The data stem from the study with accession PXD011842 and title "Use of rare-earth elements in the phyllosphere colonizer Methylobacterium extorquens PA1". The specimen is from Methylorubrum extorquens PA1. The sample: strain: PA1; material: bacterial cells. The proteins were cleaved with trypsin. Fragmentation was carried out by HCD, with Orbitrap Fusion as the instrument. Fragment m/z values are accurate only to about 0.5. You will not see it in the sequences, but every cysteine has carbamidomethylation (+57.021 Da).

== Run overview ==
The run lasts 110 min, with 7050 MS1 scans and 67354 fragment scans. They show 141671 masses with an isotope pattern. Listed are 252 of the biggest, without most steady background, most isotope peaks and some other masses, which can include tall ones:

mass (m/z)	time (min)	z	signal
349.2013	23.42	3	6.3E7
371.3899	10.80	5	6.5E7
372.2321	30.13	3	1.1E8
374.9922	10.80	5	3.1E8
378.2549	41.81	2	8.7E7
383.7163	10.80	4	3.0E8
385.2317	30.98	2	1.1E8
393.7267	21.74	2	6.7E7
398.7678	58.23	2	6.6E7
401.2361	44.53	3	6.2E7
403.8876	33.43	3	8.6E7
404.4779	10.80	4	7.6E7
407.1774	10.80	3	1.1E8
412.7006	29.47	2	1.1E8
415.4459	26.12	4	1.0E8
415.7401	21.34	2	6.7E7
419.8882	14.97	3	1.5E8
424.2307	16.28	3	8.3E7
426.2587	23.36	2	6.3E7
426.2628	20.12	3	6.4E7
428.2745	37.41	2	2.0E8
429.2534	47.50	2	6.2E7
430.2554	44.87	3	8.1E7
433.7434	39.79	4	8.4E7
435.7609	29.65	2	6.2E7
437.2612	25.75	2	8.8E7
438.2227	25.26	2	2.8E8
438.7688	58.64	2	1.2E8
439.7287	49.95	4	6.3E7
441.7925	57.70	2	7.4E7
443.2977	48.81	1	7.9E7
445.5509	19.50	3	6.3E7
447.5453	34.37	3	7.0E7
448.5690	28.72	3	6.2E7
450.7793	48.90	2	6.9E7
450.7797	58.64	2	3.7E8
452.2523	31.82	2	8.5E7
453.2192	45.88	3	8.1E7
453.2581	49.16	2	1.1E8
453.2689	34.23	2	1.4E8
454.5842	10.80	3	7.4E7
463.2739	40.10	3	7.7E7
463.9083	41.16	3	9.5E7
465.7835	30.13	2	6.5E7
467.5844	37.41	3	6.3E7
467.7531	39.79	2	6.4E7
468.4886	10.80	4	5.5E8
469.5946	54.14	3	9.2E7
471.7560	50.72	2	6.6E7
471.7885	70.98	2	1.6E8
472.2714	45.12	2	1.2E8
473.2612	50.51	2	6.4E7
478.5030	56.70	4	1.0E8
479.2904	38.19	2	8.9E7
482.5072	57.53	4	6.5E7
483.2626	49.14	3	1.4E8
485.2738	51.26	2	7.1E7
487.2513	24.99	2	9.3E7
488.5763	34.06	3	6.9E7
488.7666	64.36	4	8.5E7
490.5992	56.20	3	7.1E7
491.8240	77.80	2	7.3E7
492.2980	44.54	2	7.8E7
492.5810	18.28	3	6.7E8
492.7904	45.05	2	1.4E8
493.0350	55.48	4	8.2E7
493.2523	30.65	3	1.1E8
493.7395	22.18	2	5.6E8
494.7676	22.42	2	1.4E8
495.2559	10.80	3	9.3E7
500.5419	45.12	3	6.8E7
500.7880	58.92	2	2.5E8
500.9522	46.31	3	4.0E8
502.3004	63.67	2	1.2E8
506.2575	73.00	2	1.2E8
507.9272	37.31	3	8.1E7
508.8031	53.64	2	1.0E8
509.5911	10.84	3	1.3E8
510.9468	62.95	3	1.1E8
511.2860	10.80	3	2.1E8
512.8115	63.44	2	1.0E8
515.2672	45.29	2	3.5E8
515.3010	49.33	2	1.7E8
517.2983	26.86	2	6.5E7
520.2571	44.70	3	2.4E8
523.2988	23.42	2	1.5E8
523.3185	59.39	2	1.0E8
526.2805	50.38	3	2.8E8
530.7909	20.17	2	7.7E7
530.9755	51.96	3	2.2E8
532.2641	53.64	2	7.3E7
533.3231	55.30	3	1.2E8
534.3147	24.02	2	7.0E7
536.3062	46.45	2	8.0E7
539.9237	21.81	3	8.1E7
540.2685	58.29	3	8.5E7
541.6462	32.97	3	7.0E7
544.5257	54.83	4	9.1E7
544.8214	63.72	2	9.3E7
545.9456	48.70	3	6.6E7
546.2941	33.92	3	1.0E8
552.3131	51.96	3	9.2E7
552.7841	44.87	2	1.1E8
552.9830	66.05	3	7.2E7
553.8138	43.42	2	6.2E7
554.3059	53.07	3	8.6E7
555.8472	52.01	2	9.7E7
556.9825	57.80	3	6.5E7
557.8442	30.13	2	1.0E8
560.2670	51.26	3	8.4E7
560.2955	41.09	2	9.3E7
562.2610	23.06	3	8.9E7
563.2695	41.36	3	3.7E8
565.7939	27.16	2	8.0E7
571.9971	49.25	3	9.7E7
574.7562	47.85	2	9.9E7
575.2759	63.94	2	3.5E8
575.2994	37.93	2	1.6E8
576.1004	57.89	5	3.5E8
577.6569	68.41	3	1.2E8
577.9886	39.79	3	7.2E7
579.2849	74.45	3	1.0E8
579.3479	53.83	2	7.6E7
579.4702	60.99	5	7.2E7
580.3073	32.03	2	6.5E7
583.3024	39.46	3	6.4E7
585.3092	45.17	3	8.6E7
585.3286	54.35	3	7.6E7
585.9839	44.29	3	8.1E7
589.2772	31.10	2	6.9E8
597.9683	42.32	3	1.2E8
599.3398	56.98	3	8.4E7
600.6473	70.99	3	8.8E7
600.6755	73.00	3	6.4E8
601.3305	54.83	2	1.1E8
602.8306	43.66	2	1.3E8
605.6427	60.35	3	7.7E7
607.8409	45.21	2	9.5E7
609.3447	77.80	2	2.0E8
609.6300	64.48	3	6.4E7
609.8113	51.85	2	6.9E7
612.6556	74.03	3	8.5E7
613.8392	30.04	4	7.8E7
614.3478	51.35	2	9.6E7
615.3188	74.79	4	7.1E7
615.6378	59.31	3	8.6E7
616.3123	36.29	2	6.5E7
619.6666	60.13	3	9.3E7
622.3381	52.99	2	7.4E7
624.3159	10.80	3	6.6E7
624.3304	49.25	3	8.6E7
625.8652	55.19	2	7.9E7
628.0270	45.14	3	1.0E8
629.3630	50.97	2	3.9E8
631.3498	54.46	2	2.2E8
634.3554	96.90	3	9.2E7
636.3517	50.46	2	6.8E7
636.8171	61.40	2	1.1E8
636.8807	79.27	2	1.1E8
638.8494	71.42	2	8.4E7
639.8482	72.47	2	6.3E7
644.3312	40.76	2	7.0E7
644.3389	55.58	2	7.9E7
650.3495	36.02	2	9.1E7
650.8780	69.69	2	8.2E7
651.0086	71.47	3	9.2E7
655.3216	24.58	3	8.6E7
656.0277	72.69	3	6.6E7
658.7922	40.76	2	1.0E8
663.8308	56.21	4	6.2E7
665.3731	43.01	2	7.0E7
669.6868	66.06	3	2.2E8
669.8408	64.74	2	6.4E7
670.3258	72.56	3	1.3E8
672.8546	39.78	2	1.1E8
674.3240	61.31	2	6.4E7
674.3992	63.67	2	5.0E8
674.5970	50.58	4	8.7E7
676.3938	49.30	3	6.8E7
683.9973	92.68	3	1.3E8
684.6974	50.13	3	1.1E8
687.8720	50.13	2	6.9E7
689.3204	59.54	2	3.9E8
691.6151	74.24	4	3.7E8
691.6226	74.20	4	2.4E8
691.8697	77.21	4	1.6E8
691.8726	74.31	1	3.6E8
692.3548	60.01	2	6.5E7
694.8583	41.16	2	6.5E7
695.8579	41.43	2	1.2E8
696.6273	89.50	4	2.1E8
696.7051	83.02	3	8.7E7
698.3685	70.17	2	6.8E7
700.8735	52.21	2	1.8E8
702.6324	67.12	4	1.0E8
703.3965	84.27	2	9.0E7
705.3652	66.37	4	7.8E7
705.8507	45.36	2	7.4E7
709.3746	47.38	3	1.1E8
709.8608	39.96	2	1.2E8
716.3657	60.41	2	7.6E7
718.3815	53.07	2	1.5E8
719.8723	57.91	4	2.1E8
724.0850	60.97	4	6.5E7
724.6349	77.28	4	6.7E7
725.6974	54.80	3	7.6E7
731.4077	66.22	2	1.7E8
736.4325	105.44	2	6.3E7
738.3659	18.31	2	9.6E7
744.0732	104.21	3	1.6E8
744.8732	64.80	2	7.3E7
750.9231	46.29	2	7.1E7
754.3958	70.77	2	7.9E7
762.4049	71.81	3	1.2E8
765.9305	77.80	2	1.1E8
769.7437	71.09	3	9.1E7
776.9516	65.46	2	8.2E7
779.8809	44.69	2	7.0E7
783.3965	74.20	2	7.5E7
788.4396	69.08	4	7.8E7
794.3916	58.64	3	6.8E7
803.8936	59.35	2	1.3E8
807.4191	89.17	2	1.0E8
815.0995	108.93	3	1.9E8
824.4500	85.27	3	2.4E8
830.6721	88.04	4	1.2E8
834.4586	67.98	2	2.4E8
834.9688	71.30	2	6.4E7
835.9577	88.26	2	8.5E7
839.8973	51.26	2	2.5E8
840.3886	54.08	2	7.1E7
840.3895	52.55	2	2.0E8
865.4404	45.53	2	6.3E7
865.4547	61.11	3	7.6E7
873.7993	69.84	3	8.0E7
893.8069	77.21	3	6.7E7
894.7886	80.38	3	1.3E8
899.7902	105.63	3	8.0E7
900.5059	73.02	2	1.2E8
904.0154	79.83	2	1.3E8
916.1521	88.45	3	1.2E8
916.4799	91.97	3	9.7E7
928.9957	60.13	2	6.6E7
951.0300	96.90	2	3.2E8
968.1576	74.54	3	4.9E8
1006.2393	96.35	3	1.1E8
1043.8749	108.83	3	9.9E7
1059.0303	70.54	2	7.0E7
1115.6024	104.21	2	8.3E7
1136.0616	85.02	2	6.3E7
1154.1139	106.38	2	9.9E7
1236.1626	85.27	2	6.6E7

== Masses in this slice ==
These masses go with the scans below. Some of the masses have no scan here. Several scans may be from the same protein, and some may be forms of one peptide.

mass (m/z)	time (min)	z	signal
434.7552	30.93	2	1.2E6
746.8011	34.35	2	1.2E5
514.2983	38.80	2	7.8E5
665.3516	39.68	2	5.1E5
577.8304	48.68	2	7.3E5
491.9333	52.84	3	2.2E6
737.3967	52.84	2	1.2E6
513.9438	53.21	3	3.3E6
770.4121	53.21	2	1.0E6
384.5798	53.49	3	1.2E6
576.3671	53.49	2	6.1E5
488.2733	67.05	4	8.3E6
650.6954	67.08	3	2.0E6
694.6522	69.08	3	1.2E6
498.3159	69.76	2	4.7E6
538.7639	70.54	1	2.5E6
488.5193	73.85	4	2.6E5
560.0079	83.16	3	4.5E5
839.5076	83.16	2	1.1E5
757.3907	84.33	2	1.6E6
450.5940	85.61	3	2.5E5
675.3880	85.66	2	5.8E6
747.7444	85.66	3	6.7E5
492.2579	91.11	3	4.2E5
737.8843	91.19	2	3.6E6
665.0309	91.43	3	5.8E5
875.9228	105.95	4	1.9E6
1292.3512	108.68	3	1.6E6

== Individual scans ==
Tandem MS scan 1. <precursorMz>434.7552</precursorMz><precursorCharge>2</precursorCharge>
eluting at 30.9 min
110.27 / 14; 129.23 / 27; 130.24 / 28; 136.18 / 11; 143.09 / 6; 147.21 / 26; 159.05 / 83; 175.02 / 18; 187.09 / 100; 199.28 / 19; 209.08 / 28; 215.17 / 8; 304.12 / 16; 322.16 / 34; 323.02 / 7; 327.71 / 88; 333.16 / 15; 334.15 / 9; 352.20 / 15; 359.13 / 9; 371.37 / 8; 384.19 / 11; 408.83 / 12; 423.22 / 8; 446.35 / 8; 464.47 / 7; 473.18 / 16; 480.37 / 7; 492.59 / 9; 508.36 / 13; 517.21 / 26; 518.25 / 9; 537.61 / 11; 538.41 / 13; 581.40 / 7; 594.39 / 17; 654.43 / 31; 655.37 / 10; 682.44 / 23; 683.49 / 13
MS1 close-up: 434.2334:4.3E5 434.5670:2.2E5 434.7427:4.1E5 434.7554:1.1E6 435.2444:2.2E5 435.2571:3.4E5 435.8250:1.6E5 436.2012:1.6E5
Candidates:
* TLHALWK (99%)
Peak identities:
110.27 Imm-H
147.21 y1
159.05 Imm-W
187.09 a2
215.17 b2
327.71 y5++
333.16 y2
352.20 b3
384.19 y6++
423.22 b4
446.35 y3
517.21 y4
654.43 y5
655.37 y5 M+1

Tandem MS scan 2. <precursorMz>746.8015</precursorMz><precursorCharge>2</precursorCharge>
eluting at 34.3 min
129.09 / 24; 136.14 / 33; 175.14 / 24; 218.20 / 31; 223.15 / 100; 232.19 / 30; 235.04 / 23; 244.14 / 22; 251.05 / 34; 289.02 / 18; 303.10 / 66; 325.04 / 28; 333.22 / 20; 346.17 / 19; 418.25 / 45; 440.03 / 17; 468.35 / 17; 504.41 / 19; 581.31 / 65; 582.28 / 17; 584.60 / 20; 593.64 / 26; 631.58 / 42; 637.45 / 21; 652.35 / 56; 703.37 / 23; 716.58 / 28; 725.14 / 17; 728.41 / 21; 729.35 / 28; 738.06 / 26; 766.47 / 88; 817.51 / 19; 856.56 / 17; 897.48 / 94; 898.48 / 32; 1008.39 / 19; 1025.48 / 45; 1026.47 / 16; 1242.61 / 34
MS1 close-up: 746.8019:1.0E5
Candidates:
* SYGCQMNAYDAGR (99%)
Peak identities:
136.14 Imm-Y
175.14 y1
223.15 a2
232.19 y2
251.05 b2
303.10 y3
418.25 y4
468.35 b4
504.41 y9-H2O++
581.31 y5
582.28 y5 M+1
652.35 y6
703.37 y12++
738.06 parent-H2O++
766.47 y7
897.48 y8
898.48 y8 M+1
1008.39 y9-NH3
1025.48 y9
1026.47 y9 M+1
1242.61 y11

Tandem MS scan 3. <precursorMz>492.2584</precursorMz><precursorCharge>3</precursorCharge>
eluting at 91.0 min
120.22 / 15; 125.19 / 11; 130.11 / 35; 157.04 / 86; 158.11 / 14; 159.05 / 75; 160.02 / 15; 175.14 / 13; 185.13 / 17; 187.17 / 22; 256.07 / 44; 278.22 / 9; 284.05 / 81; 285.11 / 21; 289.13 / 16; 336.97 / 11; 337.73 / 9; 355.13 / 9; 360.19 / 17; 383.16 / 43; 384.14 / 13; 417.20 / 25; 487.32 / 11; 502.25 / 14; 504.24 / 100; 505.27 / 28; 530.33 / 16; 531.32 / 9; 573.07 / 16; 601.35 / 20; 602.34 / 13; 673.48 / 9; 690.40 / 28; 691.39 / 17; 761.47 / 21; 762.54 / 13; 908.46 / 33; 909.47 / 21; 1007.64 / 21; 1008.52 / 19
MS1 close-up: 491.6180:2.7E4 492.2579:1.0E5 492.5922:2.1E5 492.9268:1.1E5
Candidates:
* AIPWVFAWSQNR (99%)
Peak identities:
120.22 Imm-F
157.04 y1-H2O or a2
159.05 Imm-W
175.14 y1
185.13 b2
289.13 y2
417.20 y3
487.32 y4-NH3
504.24 y4
505.27 y4 M+1
690.40 y5
761.47 y6
762.54 y6 M+1
908.46 y7
909.47 y7 M+1
1007.64 y8

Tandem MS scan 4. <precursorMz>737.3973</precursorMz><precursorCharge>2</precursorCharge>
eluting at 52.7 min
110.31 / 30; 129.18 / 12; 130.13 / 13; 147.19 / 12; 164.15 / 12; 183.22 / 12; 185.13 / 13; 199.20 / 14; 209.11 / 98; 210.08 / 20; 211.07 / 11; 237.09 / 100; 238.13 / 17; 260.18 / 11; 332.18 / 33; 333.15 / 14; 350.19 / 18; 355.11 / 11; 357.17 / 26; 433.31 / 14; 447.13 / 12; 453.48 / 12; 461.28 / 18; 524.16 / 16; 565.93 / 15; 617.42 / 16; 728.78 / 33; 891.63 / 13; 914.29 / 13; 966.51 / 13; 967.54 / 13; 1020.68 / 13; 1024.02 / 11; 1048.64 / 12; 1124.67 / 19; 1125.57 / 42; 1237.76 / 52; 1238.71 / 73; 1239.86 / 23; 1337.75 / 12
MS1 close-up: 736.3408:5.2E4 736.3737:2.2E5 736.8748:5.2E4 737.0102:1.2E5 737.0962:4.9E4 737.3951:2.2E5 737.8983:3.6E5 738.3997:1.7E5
Candidates:
* HVITGWYGVGSGLK (99%)
Peak identities:
129.18 y1-H2O
130.13 y1-NH3
147.19 y1
209.11 a2
237.09 b2
260.18 y2
332.18 b3-H2O
350.19 b3
433.31 b4-H2O
461.28 y5
617.42 y7
728.78 parent-H2O++
914.29 b8
966.51 y9
1124.67 y11
1237.76 y12

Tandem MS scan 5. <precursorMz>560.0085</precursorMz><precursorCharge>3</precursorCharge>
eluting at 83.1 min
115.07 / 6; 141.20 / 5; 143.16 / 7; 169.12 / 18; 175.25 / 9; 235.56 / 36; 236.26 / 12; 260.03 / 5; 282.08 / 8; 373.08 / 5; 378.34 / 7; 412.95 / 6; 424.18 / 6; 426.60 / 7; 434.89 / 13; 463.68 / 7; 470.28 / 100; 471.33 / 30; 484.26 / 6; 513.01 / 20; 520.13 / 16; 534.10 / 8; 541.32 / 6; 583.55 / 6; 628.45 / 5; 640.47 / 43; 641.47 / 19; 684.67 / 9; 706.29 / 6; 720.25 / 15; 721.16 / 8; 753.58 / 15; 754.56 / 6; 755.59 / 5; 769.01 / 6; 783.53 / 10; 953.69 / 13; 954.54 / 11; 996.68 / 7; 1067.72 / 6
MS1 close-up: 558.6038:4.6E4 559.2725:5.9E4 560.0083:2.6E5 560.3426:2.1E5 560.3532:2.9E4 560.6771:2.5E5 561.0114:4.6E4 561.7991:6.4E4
Candidates:
* AAPAIMKELLGIPVVR (99%)
Peak identities:
115.07 a2
143.16 b2
175.25 y1
235.56 y4++
424.18 b5
470.28 y4
471.33 y4 M+1
513.01 y14+++
520.13 b10++
583.55 y5
640.47 y6
641.47 y6 M+1
684.67 y12++
720.25 y13++
753.58 y7
754.56 y7 M+1

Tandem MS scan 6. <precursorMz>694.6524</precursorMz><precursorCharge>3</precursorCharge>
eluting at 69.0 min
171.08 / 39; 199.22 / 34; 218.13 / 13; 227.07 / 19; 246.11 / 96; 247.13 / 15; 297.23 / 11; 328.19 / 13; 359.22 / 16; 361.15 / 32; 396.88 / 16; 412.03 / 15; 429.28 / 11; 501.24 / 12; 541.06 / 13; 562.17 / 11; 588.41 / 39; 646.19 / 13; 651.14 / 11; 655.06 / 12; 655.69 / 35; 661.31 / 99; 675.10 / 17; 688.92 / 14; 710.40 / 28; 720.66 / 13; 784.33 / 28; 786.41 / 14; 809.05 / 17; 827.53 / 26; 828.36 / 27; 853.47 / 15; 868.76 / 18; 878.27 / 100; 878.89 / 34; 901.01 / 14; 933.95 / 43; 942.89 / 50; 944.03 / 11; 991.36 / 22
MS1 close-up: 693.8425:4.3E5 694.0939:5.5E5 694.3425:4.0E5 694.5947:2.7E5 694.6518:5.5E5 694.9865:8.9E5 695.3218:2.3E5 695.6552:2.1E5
Candidates:
* TPETSFEDFADRLPDDAR (99%)
Peak identities:
171.08 a2
199.22 b2
246.11 y2
328.19 b3
361.15 y3
396.88 b7++
429.28 b4
588.41 y10++
661.31 y17+++
688.92 parent-H2O+++
710.40 y12++
784.33 y13++
827.53 y14++
878.27 y15++
942.89 y16++
991.36 y17++

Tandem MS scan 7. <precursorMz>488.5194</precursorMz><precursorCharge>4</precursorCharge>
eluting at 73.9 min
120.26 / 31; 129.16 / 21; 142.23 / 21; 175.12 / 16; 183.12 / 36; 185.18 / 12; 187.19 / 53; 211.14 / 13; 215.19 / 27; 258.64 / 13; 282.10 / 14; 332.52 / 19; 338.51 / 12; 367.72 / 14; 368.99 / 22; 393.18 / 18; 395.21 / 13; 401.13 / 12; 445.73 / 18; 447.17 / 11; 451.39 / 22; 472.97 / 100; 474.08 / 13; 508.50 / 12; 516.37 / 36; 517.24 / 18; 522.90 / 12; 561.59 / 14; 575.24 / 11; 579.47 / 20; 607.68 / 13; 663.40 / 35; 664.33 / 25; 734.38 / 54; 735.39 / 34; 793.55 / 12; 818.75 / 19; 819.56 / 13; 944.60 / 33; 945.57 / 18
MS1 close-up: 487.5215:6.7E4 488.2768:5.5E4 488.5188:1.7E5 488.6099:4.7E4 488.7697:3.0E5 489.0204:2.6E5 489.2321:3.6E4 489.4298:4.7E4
Candidates:
* LTTLGN[Deamidated]HLGVPIAFFHGR (55%)
Peak identities:
120.26 Imm-F
175.12 y1
185.18 y3++
187.19 a2
215.19 b2
258.64 y4++
367.72 y6++ or y10+++
472.97 y8++
508.50 y14+++
516.37 y4
663.40 y5
734.38 y6
818.75 y15++
944.60 y8
945.57 y8 M+1

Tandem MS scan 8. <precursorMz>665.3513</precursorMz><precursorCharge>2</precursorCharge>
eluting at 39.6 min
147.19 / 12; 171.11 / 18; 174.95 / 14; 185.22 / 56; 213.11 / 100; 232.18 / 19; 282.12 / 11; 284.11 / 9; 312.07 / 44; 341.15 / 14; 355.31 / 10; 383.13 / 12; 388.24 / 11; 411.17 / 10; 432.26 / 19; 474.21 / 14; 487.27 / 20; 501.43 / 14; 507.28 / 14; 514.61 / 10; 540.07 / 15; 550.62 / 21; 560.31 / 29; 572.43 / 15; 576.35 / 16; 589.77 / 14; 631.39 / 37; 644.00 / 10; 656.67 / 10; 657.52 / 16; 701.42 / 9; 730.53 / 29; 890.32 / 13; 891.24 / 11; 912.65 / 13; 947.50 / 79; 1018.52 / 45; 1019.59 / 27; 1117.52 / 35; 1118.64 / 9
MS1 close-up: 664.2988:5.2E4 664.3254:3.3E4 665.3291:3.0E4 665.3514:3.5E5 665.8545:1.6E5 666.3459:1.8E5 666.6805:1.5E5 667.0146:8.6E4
Candidates:
* IVVAGCVAQAEGR (99%)
Peak identities:
185.22 a2
213.11 b2
232.18 y2
312.07 b3
355.31 a4
432.26 y4
474.21 y9++
560.31 y5
631.39 y6
656.67 parent-H2O++
730.53 y7
890.32 y8
947.50 y9
1018.52 y10
1019.59 y10 M+1
1117.52 y11
1118.64 y11 M+1

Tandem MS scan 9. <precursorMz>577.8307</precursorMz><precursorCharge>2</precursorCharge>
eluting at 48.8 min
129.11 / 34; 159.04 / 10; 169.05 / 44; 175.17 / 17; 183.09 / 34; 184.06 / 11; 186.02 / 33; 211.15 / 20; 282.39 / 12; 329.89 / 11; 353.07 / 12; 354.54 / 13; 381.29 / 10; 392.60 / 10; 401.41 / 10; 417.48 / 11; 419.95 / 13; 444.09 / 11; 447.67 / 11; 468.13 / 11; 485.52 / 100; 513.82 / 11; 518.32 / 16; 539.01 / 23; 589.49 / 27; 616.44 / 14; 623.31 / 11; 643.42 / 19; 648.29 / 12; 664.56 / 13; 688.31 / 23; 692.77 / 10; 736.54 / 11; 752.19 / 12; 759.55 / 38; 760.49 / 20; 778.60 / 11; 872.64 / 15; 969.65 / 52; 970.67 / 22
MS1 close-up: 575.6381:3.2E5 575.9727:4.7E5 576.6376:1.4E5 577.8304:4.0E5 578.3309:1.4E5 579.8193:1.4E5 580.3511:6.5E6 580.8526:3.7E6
Candidates:
* GQPLAVATLER (99%)
Peak identities:
169.05 b2-NH3
175.17 y1
186.02 b2
417.48 y3
485.52 y9++
518.32 y4
589.49 y5
688.31 y6
759.55 y7
760.49 y7 M+1
872.64 y8
969.65 y9
970.67 y9 M+1

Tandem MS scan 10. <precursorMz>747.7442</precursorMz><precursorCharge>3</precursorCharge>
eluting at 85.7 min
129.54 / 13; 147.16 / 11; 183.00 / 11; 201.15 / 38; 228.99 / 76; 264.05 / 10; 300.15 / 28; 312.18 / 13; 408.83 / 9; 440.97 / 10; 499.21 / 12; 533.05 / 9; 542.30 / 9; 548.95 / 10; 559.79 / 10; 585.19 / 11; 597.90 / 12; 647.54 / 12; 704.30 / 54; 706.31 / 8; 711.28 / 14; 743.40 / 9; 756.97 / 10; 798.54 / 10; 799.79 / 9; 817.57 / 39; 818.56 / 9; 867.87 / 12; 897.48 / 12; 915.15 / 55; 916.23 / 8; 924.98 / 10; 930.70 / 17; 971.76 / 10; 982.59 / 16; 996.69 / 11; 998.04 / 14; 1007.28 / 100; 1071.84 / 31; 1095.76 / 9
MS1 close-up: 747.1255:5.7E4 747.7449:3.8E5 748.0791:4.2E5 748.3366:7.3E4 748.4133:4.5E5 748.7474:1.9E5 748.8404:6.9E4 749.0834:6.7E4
Candidates:
* VEALCRPLGVDTLISEDLLK (99%)
Peak identities:
147.16 y1
201.15 a2
228.99 b2
300.15 b3
647.54 b12-H2O++
704.30 y6
711.28 b6-H2O
756.97 y14++
798.54 a7
817.57 y7
818.56 y7 M+1
915.15 y16++
930.70 y8
971.76 y17++
982.59 b18-H2O++
996.69 b9
998.04 y18-H2O++
1007.28 y18++
1071.84 y19++
1095.76 b10

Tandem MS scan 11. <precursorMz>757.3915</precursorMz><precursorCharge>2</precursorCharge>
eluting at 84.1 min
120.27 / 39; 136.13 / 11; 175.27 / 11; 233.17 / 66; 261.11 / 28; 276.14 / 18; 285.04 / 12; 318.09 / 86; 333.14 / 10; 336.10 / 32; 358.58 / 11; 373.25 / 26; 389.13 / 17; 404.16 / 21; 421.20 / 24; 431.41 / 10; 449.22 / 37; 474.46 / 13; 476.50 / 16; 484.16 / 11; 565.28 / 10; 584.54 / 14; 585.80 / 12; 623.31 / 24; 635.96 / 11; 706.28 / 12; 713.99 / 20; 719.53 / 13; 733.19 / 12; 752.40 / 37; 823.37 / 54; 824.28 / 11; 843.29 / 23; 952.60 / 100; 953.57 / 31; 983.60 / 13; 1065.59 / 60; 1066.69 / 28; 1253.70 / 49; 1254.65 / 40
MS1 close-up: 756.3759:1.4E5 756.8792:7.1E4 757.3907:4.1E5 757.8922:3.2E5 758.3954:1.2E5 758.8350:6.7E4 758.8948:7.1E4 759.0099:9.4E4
Candidates:
* IFGMIEAEYALTR (99%)
Peak identities:
136.13 Imm-Y
175.27 y1
233.17 a2
261.11 b2
276.14 y2
318.09 b3
389.13 y3
421.20 a4
449.22 b4
623.31 y5
752.40 y6
823.37 y7
824.28 y7 M+1
952.60 y8
953.57 y8 M+1
1065.59 y9
1066.69 y9 M+1
1253.70 y11
1254.65 y11 M+1

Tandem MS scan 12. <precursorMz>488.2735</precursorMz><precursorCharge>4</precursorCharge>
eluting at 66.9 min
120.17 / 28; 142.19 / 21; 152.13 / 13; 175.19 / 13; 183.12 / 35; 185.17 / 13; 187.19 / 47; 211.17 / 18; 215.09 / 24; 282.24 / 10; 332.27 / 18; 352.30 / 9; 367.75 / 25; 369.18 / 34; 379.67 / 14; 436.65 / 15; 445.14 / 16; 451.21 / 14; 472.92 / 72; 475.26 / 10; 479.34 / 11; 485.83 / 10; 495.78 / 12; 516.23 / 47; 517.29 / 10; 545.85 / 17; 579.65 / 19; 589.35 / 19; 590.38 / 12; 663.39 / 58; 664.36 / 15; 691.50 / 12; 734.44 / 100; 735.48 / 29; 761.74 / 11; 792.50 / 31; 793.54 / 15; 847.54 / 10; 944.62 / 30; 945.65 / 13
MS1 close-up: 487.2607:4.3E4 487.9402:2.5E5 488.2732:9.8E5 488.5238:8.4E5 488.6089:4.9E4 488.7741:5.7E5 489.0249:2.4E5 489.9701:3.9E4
Candidates:
* LTTLGNHLGVPIAFFHGR (99%)
Peak identities:
120.17 Imm-F
175.19 y1
185.17 y3++
187.19 a2
215.09 b2 or y2-NH3
332.27 y5++
367.75 y6++ or y10+++
369.18 y3
451.21 y12+++
472.92 y8++
516.23 y4
517.29 y4 M+1
545.85 y15+++
579.65 y16+++
663.39 y5
664.36 y5 M+1
734.44 y6
735.48 y6 M+1
761.74 y14++
847.54 y7
944.62 y8
945.65 y8 M+1

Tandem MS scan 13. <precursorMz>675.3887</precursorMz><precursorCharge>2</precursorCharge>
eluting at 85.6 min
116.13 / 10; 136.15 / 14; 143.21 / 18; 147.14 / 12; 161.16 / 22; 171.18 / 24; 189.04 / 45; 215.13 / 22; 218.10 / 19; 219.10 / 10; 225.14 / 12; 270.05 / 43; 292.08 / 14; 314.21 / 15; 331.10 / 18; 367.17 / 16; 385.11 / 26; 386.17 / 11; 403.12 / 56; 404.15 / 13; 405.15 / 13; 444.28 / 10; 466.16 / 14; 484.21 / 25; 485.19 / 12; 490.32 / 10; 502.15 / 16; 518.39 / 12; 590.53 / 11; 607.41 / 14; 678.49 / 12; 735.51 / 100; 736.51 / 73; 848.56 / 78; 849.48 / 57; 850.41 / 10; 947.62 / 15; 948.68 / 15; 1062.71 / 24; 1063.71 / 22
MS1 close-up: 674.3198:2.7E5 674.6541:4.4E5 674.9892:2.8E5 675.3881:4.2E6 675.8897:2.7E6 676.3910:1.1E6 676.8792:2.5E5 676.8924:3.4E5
Candidates:
* STVDVLGAYLLAK (99%)
Peak identities:
136.15 Imm-Y
147.14 y1
161.16 a2
171.18 b2-H2O
189.04 b2
218.10 y2
270.05 b3-H2O
314.21 y3-NH3
331.10 y3
385.11 b4-H2O
403.12 b4
404.15 b4 M+1
444.28 y4
484.21 b5-H2O
502.15 b5
607.41 y5
678.49 y6
735.51 y7
848.56 y8
947.62 y9
1062.71 y10

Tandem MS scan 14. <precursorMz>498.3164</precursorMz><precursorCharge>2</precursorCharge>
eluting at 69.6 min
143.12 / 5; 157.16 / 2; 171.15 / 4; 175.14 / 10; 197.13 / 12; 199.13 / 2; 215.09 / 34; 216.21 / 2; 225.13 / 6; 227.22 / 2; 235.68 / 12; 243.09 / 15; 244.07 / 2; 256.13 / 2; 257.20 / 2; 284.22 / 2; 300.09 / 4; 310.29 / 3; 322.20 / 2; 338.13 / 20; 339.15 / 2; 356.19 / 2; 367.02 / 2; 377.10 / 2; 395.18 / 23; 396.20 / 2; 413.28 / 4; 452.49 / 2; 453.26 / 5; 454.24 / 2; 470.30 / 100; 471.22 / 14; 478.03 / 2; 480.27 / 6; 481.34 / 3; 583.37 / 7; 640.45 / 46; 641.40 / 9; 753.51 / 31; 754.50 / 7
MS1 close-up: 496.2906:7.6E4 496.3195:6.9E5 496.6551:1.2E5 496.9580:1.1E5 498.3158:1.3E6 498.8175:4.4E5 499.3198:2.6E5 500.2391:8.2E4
Compared with scan 5, this peptide measures about 682.39 Da lighter. Shared peaks include that scan's y1, y4, y4++, y5, y6 and y7.
Candidates:
* ELLGIPVVR (99%)
Peak identities:
157.16 y1-H2O
175.14 y1
215.09 a2
225.13 b2-H2O
235.68 y4++
243.09 b2
256.13 y2-H2O
338.13 b3-H2O
395.18 b4-H2O
396.20 b4-H2O M+1
413.28 b4
453.26 y4-NH3
454.24 y4-NH3 M+1
470.30 y4
471.22 y4 M+1
583.37 y5
640.45 y6
641.40 y6 M+1
753.51 y7
754.50 y7 M+1

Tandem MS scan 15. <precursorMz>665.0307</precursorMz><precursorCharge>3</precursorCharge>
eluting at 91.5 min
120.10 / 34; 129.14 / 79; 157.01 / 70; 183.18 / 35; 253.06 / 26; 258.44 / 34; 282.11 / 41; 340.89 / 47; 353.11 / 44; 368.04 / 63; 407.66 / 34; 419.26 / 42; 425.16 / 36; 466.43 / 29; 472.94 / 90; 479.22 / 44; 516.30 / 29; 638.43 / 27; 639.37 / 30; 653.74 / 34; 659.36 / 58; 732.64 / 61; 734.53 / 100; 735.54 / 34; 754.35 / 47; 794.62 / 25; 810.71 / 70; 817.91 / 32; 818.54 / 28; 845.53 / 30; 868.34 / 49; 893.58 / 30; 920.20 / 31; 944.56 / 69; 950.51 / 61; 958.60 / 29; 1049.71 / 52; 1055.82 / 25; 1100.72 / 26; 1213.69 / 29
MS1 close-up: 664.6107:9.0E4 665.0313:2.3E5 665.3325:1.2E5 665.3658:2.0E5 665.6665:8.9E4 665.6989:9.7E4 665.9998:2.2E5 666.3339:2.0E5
Relative to scan 12, the neutral mass is about 43.01 Da heavier. The peaks in common include scan 12's y4, y6, y8 and y8++.
Candidates:
* [Carbamyl]-LTTLGNHLGVPIAFFHGR (85%)
Peak identities:
120.10 Imm-F
129.14 a1
157.01 b1 or y1-H2O
472.94 y8++
516.30 y4
659.36 parent-H2O+++
734.53 y6
735.54 y6 M+1
817.91 y15++
868.34 y16++
893.58 b8
944.56 y8
950.51 b9
1049.71 b10
1100.72 y10
1213.69 y11

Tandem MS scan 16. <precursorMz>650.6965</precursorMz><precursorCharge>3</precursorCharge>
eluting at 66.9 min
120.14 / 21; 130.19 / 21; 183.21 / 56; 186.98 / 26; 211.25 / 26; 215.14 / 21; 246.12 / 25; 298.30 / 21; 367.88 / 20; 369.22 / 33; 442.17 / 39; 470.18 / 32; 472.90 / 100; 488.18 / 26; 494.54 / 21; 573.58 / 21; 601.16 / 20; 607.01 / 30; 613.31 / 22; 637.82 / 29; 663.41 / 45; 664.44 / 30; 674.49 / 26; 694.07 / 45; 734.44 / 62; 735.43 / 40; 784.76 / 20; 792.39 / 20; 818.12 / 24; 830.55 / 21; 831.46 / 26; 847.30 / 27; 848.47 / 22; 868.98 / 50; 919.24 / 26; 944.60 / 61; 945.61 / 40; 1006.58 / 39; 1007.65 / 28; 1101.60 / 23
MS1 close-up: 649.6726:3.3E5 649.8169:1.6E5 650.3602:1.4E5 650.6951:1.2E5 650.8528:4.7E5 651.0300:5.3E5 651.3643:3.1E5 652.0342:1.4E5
The same neutral mass as scan 12, in a different charge state and at about the same time. Recurring here: that scan's y3, y5, y6, y8 and y8++.
Candidates:
* LTTLGNHLGVPIAFFHGR (99%)
Peak identities:
120.14 Imm-F
215.14 b2
298.30 b3-H2O
367.88 y6++ or y10+++
369.22 y3
472.90 y8++
613.31 y17+++
663.41 y5
734.44 y6
818.12 y15++
830.55 y7-NH3
919.24 y17++
944.60 y8
945.61 y8 M+1
1006.58 b10
1007.65 b10 M+1

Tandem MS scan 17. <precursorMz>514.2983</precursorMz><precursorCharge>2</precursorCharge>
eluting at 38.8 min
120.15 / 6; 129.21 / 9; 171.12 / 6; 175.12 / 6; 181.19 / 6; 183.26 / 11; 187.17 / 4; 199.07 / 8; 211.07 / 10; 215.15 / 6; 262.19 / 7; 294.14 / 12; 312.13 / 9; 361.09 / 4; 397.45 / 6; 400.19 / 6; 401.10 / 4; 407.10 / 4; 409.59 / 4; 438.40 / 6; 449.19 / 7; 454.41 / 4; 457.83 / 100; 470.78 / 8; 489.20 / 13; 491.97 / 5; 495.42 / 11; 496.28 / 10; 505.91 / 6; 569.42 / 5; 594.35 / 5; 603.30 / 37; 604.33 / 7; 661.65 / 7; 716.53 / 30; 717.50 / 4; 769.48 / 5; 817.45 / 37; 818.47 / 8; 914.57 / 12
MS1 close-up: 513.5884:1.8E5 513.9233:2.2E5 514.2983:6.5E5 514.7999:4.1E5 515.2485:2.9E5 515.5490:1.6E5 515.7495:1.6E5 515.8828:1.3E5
Candidates:
* LPTINQVSR (99%)
Peak identities:
175.12 y1
183.26 a2
211.07 b2
262.19 y2
294.14 b3-H2O
312.13 b3
361.09 y3
457.83 y8++
489.20 y4
603.30 y5
604.33 y5 M+1
716.53 y6
717.50 y6 M+1
817.45 y7
818.47 y7 M+1
914.57 y8

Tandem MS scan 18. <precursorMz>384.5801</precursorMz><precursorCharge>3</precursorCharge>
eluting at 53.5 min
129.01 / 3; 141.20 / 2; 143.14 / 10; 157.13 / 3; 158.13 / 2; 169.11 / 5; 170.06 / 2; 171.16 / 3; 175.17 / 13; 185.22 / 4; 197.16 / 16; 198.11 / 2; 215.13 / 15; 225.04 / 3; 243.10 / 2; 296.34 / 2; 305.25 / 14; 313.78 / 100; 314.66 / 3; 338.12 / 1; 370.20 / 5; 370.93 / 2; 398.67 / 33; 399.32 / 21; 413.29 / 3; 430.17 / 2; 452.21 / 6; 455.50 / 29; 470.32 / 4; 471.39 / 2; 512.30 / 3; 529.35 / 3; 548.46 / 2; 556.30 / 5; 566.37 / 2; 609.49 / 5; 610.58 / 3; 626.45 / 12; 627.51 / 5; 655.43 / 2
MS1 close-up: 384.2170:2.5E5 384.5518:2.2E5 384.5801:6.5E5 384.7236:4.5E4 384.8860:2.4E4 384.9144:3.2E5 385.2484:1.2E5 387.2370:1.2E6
Against scan 14, the neutral mass is about 156.10 Da heavier. The peaks in common include scan 14's b2 and y1. Moved by the same mass, divided by the ion's charge: that scan's y4 to 626.45 (y5 here), y4++ to 313.78 (y5++ here).
Candidates:
* ELLGIPVVRR (99%)
Peak identities:
175.17 y1
215.13 a2
243.10 b2
313.78 y5++
370.20 y6++
398.67 y7++
455.50 y8++
529.35 y4
626.45 y5
627.51 y5 M+1

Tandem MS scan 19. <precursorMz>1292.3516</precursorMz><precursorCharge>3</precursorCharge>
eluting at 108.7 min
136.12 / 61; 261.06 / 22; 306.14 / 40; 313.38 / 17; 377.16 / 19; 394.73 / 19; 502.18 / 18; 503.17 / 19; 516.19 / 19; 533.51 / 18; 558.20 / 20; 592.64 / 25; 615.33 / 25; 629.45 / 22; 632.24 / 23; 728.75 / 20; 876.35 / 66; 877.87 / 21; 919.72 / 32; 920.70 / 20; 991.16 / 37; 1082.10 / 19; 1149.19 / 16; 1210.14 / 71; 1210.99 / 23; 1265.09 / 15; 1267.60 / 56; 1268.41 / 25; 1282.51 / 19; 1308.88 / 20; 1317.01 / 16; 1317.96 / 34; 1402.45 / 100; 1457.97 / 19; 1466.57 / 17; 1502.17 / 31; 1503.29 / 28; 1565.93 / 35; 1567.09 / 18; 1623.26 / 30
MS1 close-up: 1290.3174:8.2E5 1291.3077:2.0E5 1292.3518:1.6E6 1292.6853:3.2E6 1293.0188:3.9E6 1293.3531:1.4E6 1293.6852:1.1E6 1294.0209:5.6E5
Candidates:
* AAYVNLLQAEGLVDYFQAASPLDEISLLNIGSRPAR (90%)
Peak identities:
136.12 Imm-Y
306.14 b3
377.16 a4
502.18 b5-NH3
592.64 y11++
615.33 b6-NH3
632.24 b6
876.35 y16++
919.72 y17++
1082.10 y30+++
1210.14 y22++
1267.60 y23++
1317.01 y24++
1466.57 y27++
1502.17 y28++
1565.93 y29++

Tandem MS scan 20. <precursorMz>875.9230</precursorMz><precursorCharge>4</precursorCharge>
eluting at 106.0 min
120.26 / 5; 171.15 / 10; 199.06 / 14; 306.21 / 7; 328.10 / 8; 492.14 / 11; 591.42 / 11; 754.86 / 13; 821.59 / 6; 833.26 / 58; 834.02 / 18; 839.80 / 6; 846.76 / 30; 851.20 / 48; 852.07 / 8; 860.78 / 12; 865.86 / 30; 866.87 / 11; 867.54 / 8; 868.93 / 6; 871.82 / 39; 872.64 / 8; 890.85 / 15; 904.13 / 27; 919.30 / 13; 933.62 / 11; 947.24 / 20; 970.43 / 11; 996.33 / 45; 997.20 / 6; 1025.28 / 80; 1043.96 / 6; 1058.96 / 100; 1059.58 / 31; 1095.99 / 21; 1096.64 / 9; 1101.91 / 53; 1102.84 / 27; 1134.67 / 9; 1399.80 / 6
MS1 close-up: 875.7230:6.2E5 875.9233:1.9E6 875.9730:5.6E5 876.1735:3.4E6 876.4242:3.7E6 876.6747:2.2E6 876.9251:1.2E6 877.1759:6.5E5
Candidates:
* TPETSFEDFADRLPDDARETLATFALVGEMR (90%)
Peak identities:
120.26 Imm-F
171.15 a2
199.06 b2
306.21 y2
328.10 b3
492.14 y4
591.42 y5
833.26 y15++
865.86 y23+++
871.82 parent-H2O++++
890.85 y16++
919.30 b16++
996.33 y18++
1025.28 y27+++
1043.96 y19-H2O++
1058.96 y28+++
1101.91 y29+++

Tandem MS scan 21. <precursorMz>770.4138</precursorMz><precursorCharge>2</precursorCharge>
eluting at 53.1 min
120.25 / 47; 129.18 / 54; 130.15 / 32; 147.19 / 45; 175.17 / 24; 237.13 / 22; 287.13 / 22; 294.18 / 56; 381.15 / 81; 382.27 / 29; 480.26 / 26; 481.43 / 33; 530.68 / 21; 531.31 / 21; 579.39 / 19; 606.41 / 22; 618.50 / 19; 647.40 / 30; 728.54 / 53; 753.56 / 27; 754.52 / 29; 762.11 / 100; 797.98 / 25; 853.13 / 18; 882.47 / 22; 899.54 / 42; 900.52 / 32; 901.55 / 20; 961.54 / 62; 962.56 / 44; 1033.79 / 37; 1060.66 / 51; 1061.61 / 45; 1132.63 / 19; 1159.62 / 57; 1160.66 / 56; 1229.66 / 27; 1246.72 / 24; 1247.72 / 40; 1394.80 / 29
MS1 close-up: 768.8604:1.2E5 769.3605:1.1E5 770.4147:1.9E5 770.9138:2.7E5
Candidates:
* FRITEQGEVVSFK (99%)
Peak identities:
129.18 y1-H2O
147.19 y1
287.13 b2-NH3
294.18 y2
381.15 y3
382.27 y3 M+1
480.26 y4
481.43 b8++
579.39 y5
647.40 b5
961.54 b8
962.56 b8 M+1
1060.66 b9
1159.62 b10
1229.66 b11-NH3
1246.72 b11

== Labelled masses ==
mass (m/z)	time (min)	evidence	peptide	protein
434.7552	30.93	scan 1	TLHALWK	ppc
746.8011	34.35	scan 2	SYGCQMNAYDAGR	miaB
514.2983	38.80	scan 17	LPTINQVSR	ppc
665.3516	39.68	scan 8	IVVAGCVAQAEGR	miaB
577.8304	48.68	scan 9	GQPLAVATLER	Adenylate/guanylate cyclase domain-containing protein (A0AAX3WGW4)
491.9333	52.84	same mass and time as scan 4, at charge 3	HVITGWYGVGSGLK	ppc
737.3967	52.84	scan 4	HVITGWYGVGSGLK	ppc
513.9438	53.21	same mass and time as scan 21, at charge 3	FRITEQGEVVSFK	ppc
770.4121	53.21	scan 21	FRITEQGEVVSFK	ppc
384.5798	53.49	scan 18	ELLGIPVVRR	ppc
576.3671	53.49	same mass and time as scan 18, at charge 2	ELLGIPVVRR	ppc
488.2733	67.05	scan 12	LTTLGNHLGVPIAFFHGR	ppc
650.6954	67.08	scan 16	LTTLGNHLGVPIAFFHGR	ppc
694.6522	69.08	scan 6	TPETSFEDFADRLPDDAR	ppc
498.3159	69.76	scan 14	ELLGIPVVR	ppc
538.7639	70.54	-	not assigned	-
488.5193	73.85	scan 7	LTTLGN[Deamidated]HLGVPIAFFHGR (uncertain)	ppc, if the peptide is right
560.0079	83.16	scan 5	AAPAIMKELLGIPVVR	ppc
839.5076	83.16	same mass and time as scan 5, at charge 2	AAPAIMKELLGIPVVR	ppc
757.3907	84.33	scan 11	IFGMIEAEYALTR	ppc
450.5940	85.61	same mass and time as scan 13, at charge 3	STVDVLGAYLLAK	ppc
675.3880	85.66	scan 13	STVDVLGAYLLAK	ppc
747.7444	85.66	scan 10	VEALCRPLGVDTLISEDLLK	Adenylate/guanylate cyclase domain-containing protein (A0AAX3WGW4)
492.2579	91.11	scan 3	AIPWVFAWSQNR	ppc
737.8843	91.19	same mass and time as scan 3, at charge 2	AIPWVFAWSQNR	ppc
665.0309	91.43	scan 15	[Carbamyl]-LTTLGNHLGVPIAFFHGR	ppc
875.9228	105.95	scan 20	TPETSFEDFADRLPDDARETLATFALVGEMR	ppc
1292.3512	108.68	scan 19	AAYVNLLQAEGLVDYFQAASPLDEISLLNIGSRPAR	ppc

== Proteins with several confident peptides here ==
- Scans 1, 3, 4, 5, 6, 11, 12, 13, 14, 15, 16, 17, 18, 19, 20 and 21: 14 peptides of Phosphoenolpyruvate carboxylase (ppc, A0A1S1P929, Methylorubrum extorquens). These scans cover residues 420-426, 455-485, 503-515, 545-561, 599-616, 643-655, 704-739, 751-776, 835-847 and 874-882 of its 922 residues. Scan 7 may belong here too.
- Scans 2 and 8: 2 peptides of tRNA-2-methylthio-N(6)-dimethylallyladenosine synthase (miaB, A9VYZ9, Methylorubrum extorquens). These scans cover residues 8-20 and 80-92 of its 446 residues.
- Scans 9 and 10: 2 peptides of Adenylate/guanylate cyclase domain-containing protein (KEC54_27245, A0AAX3WGW4, Methylorubrum extorquens). These scans cover residues 285-304 and 327-337 of its 355 residues.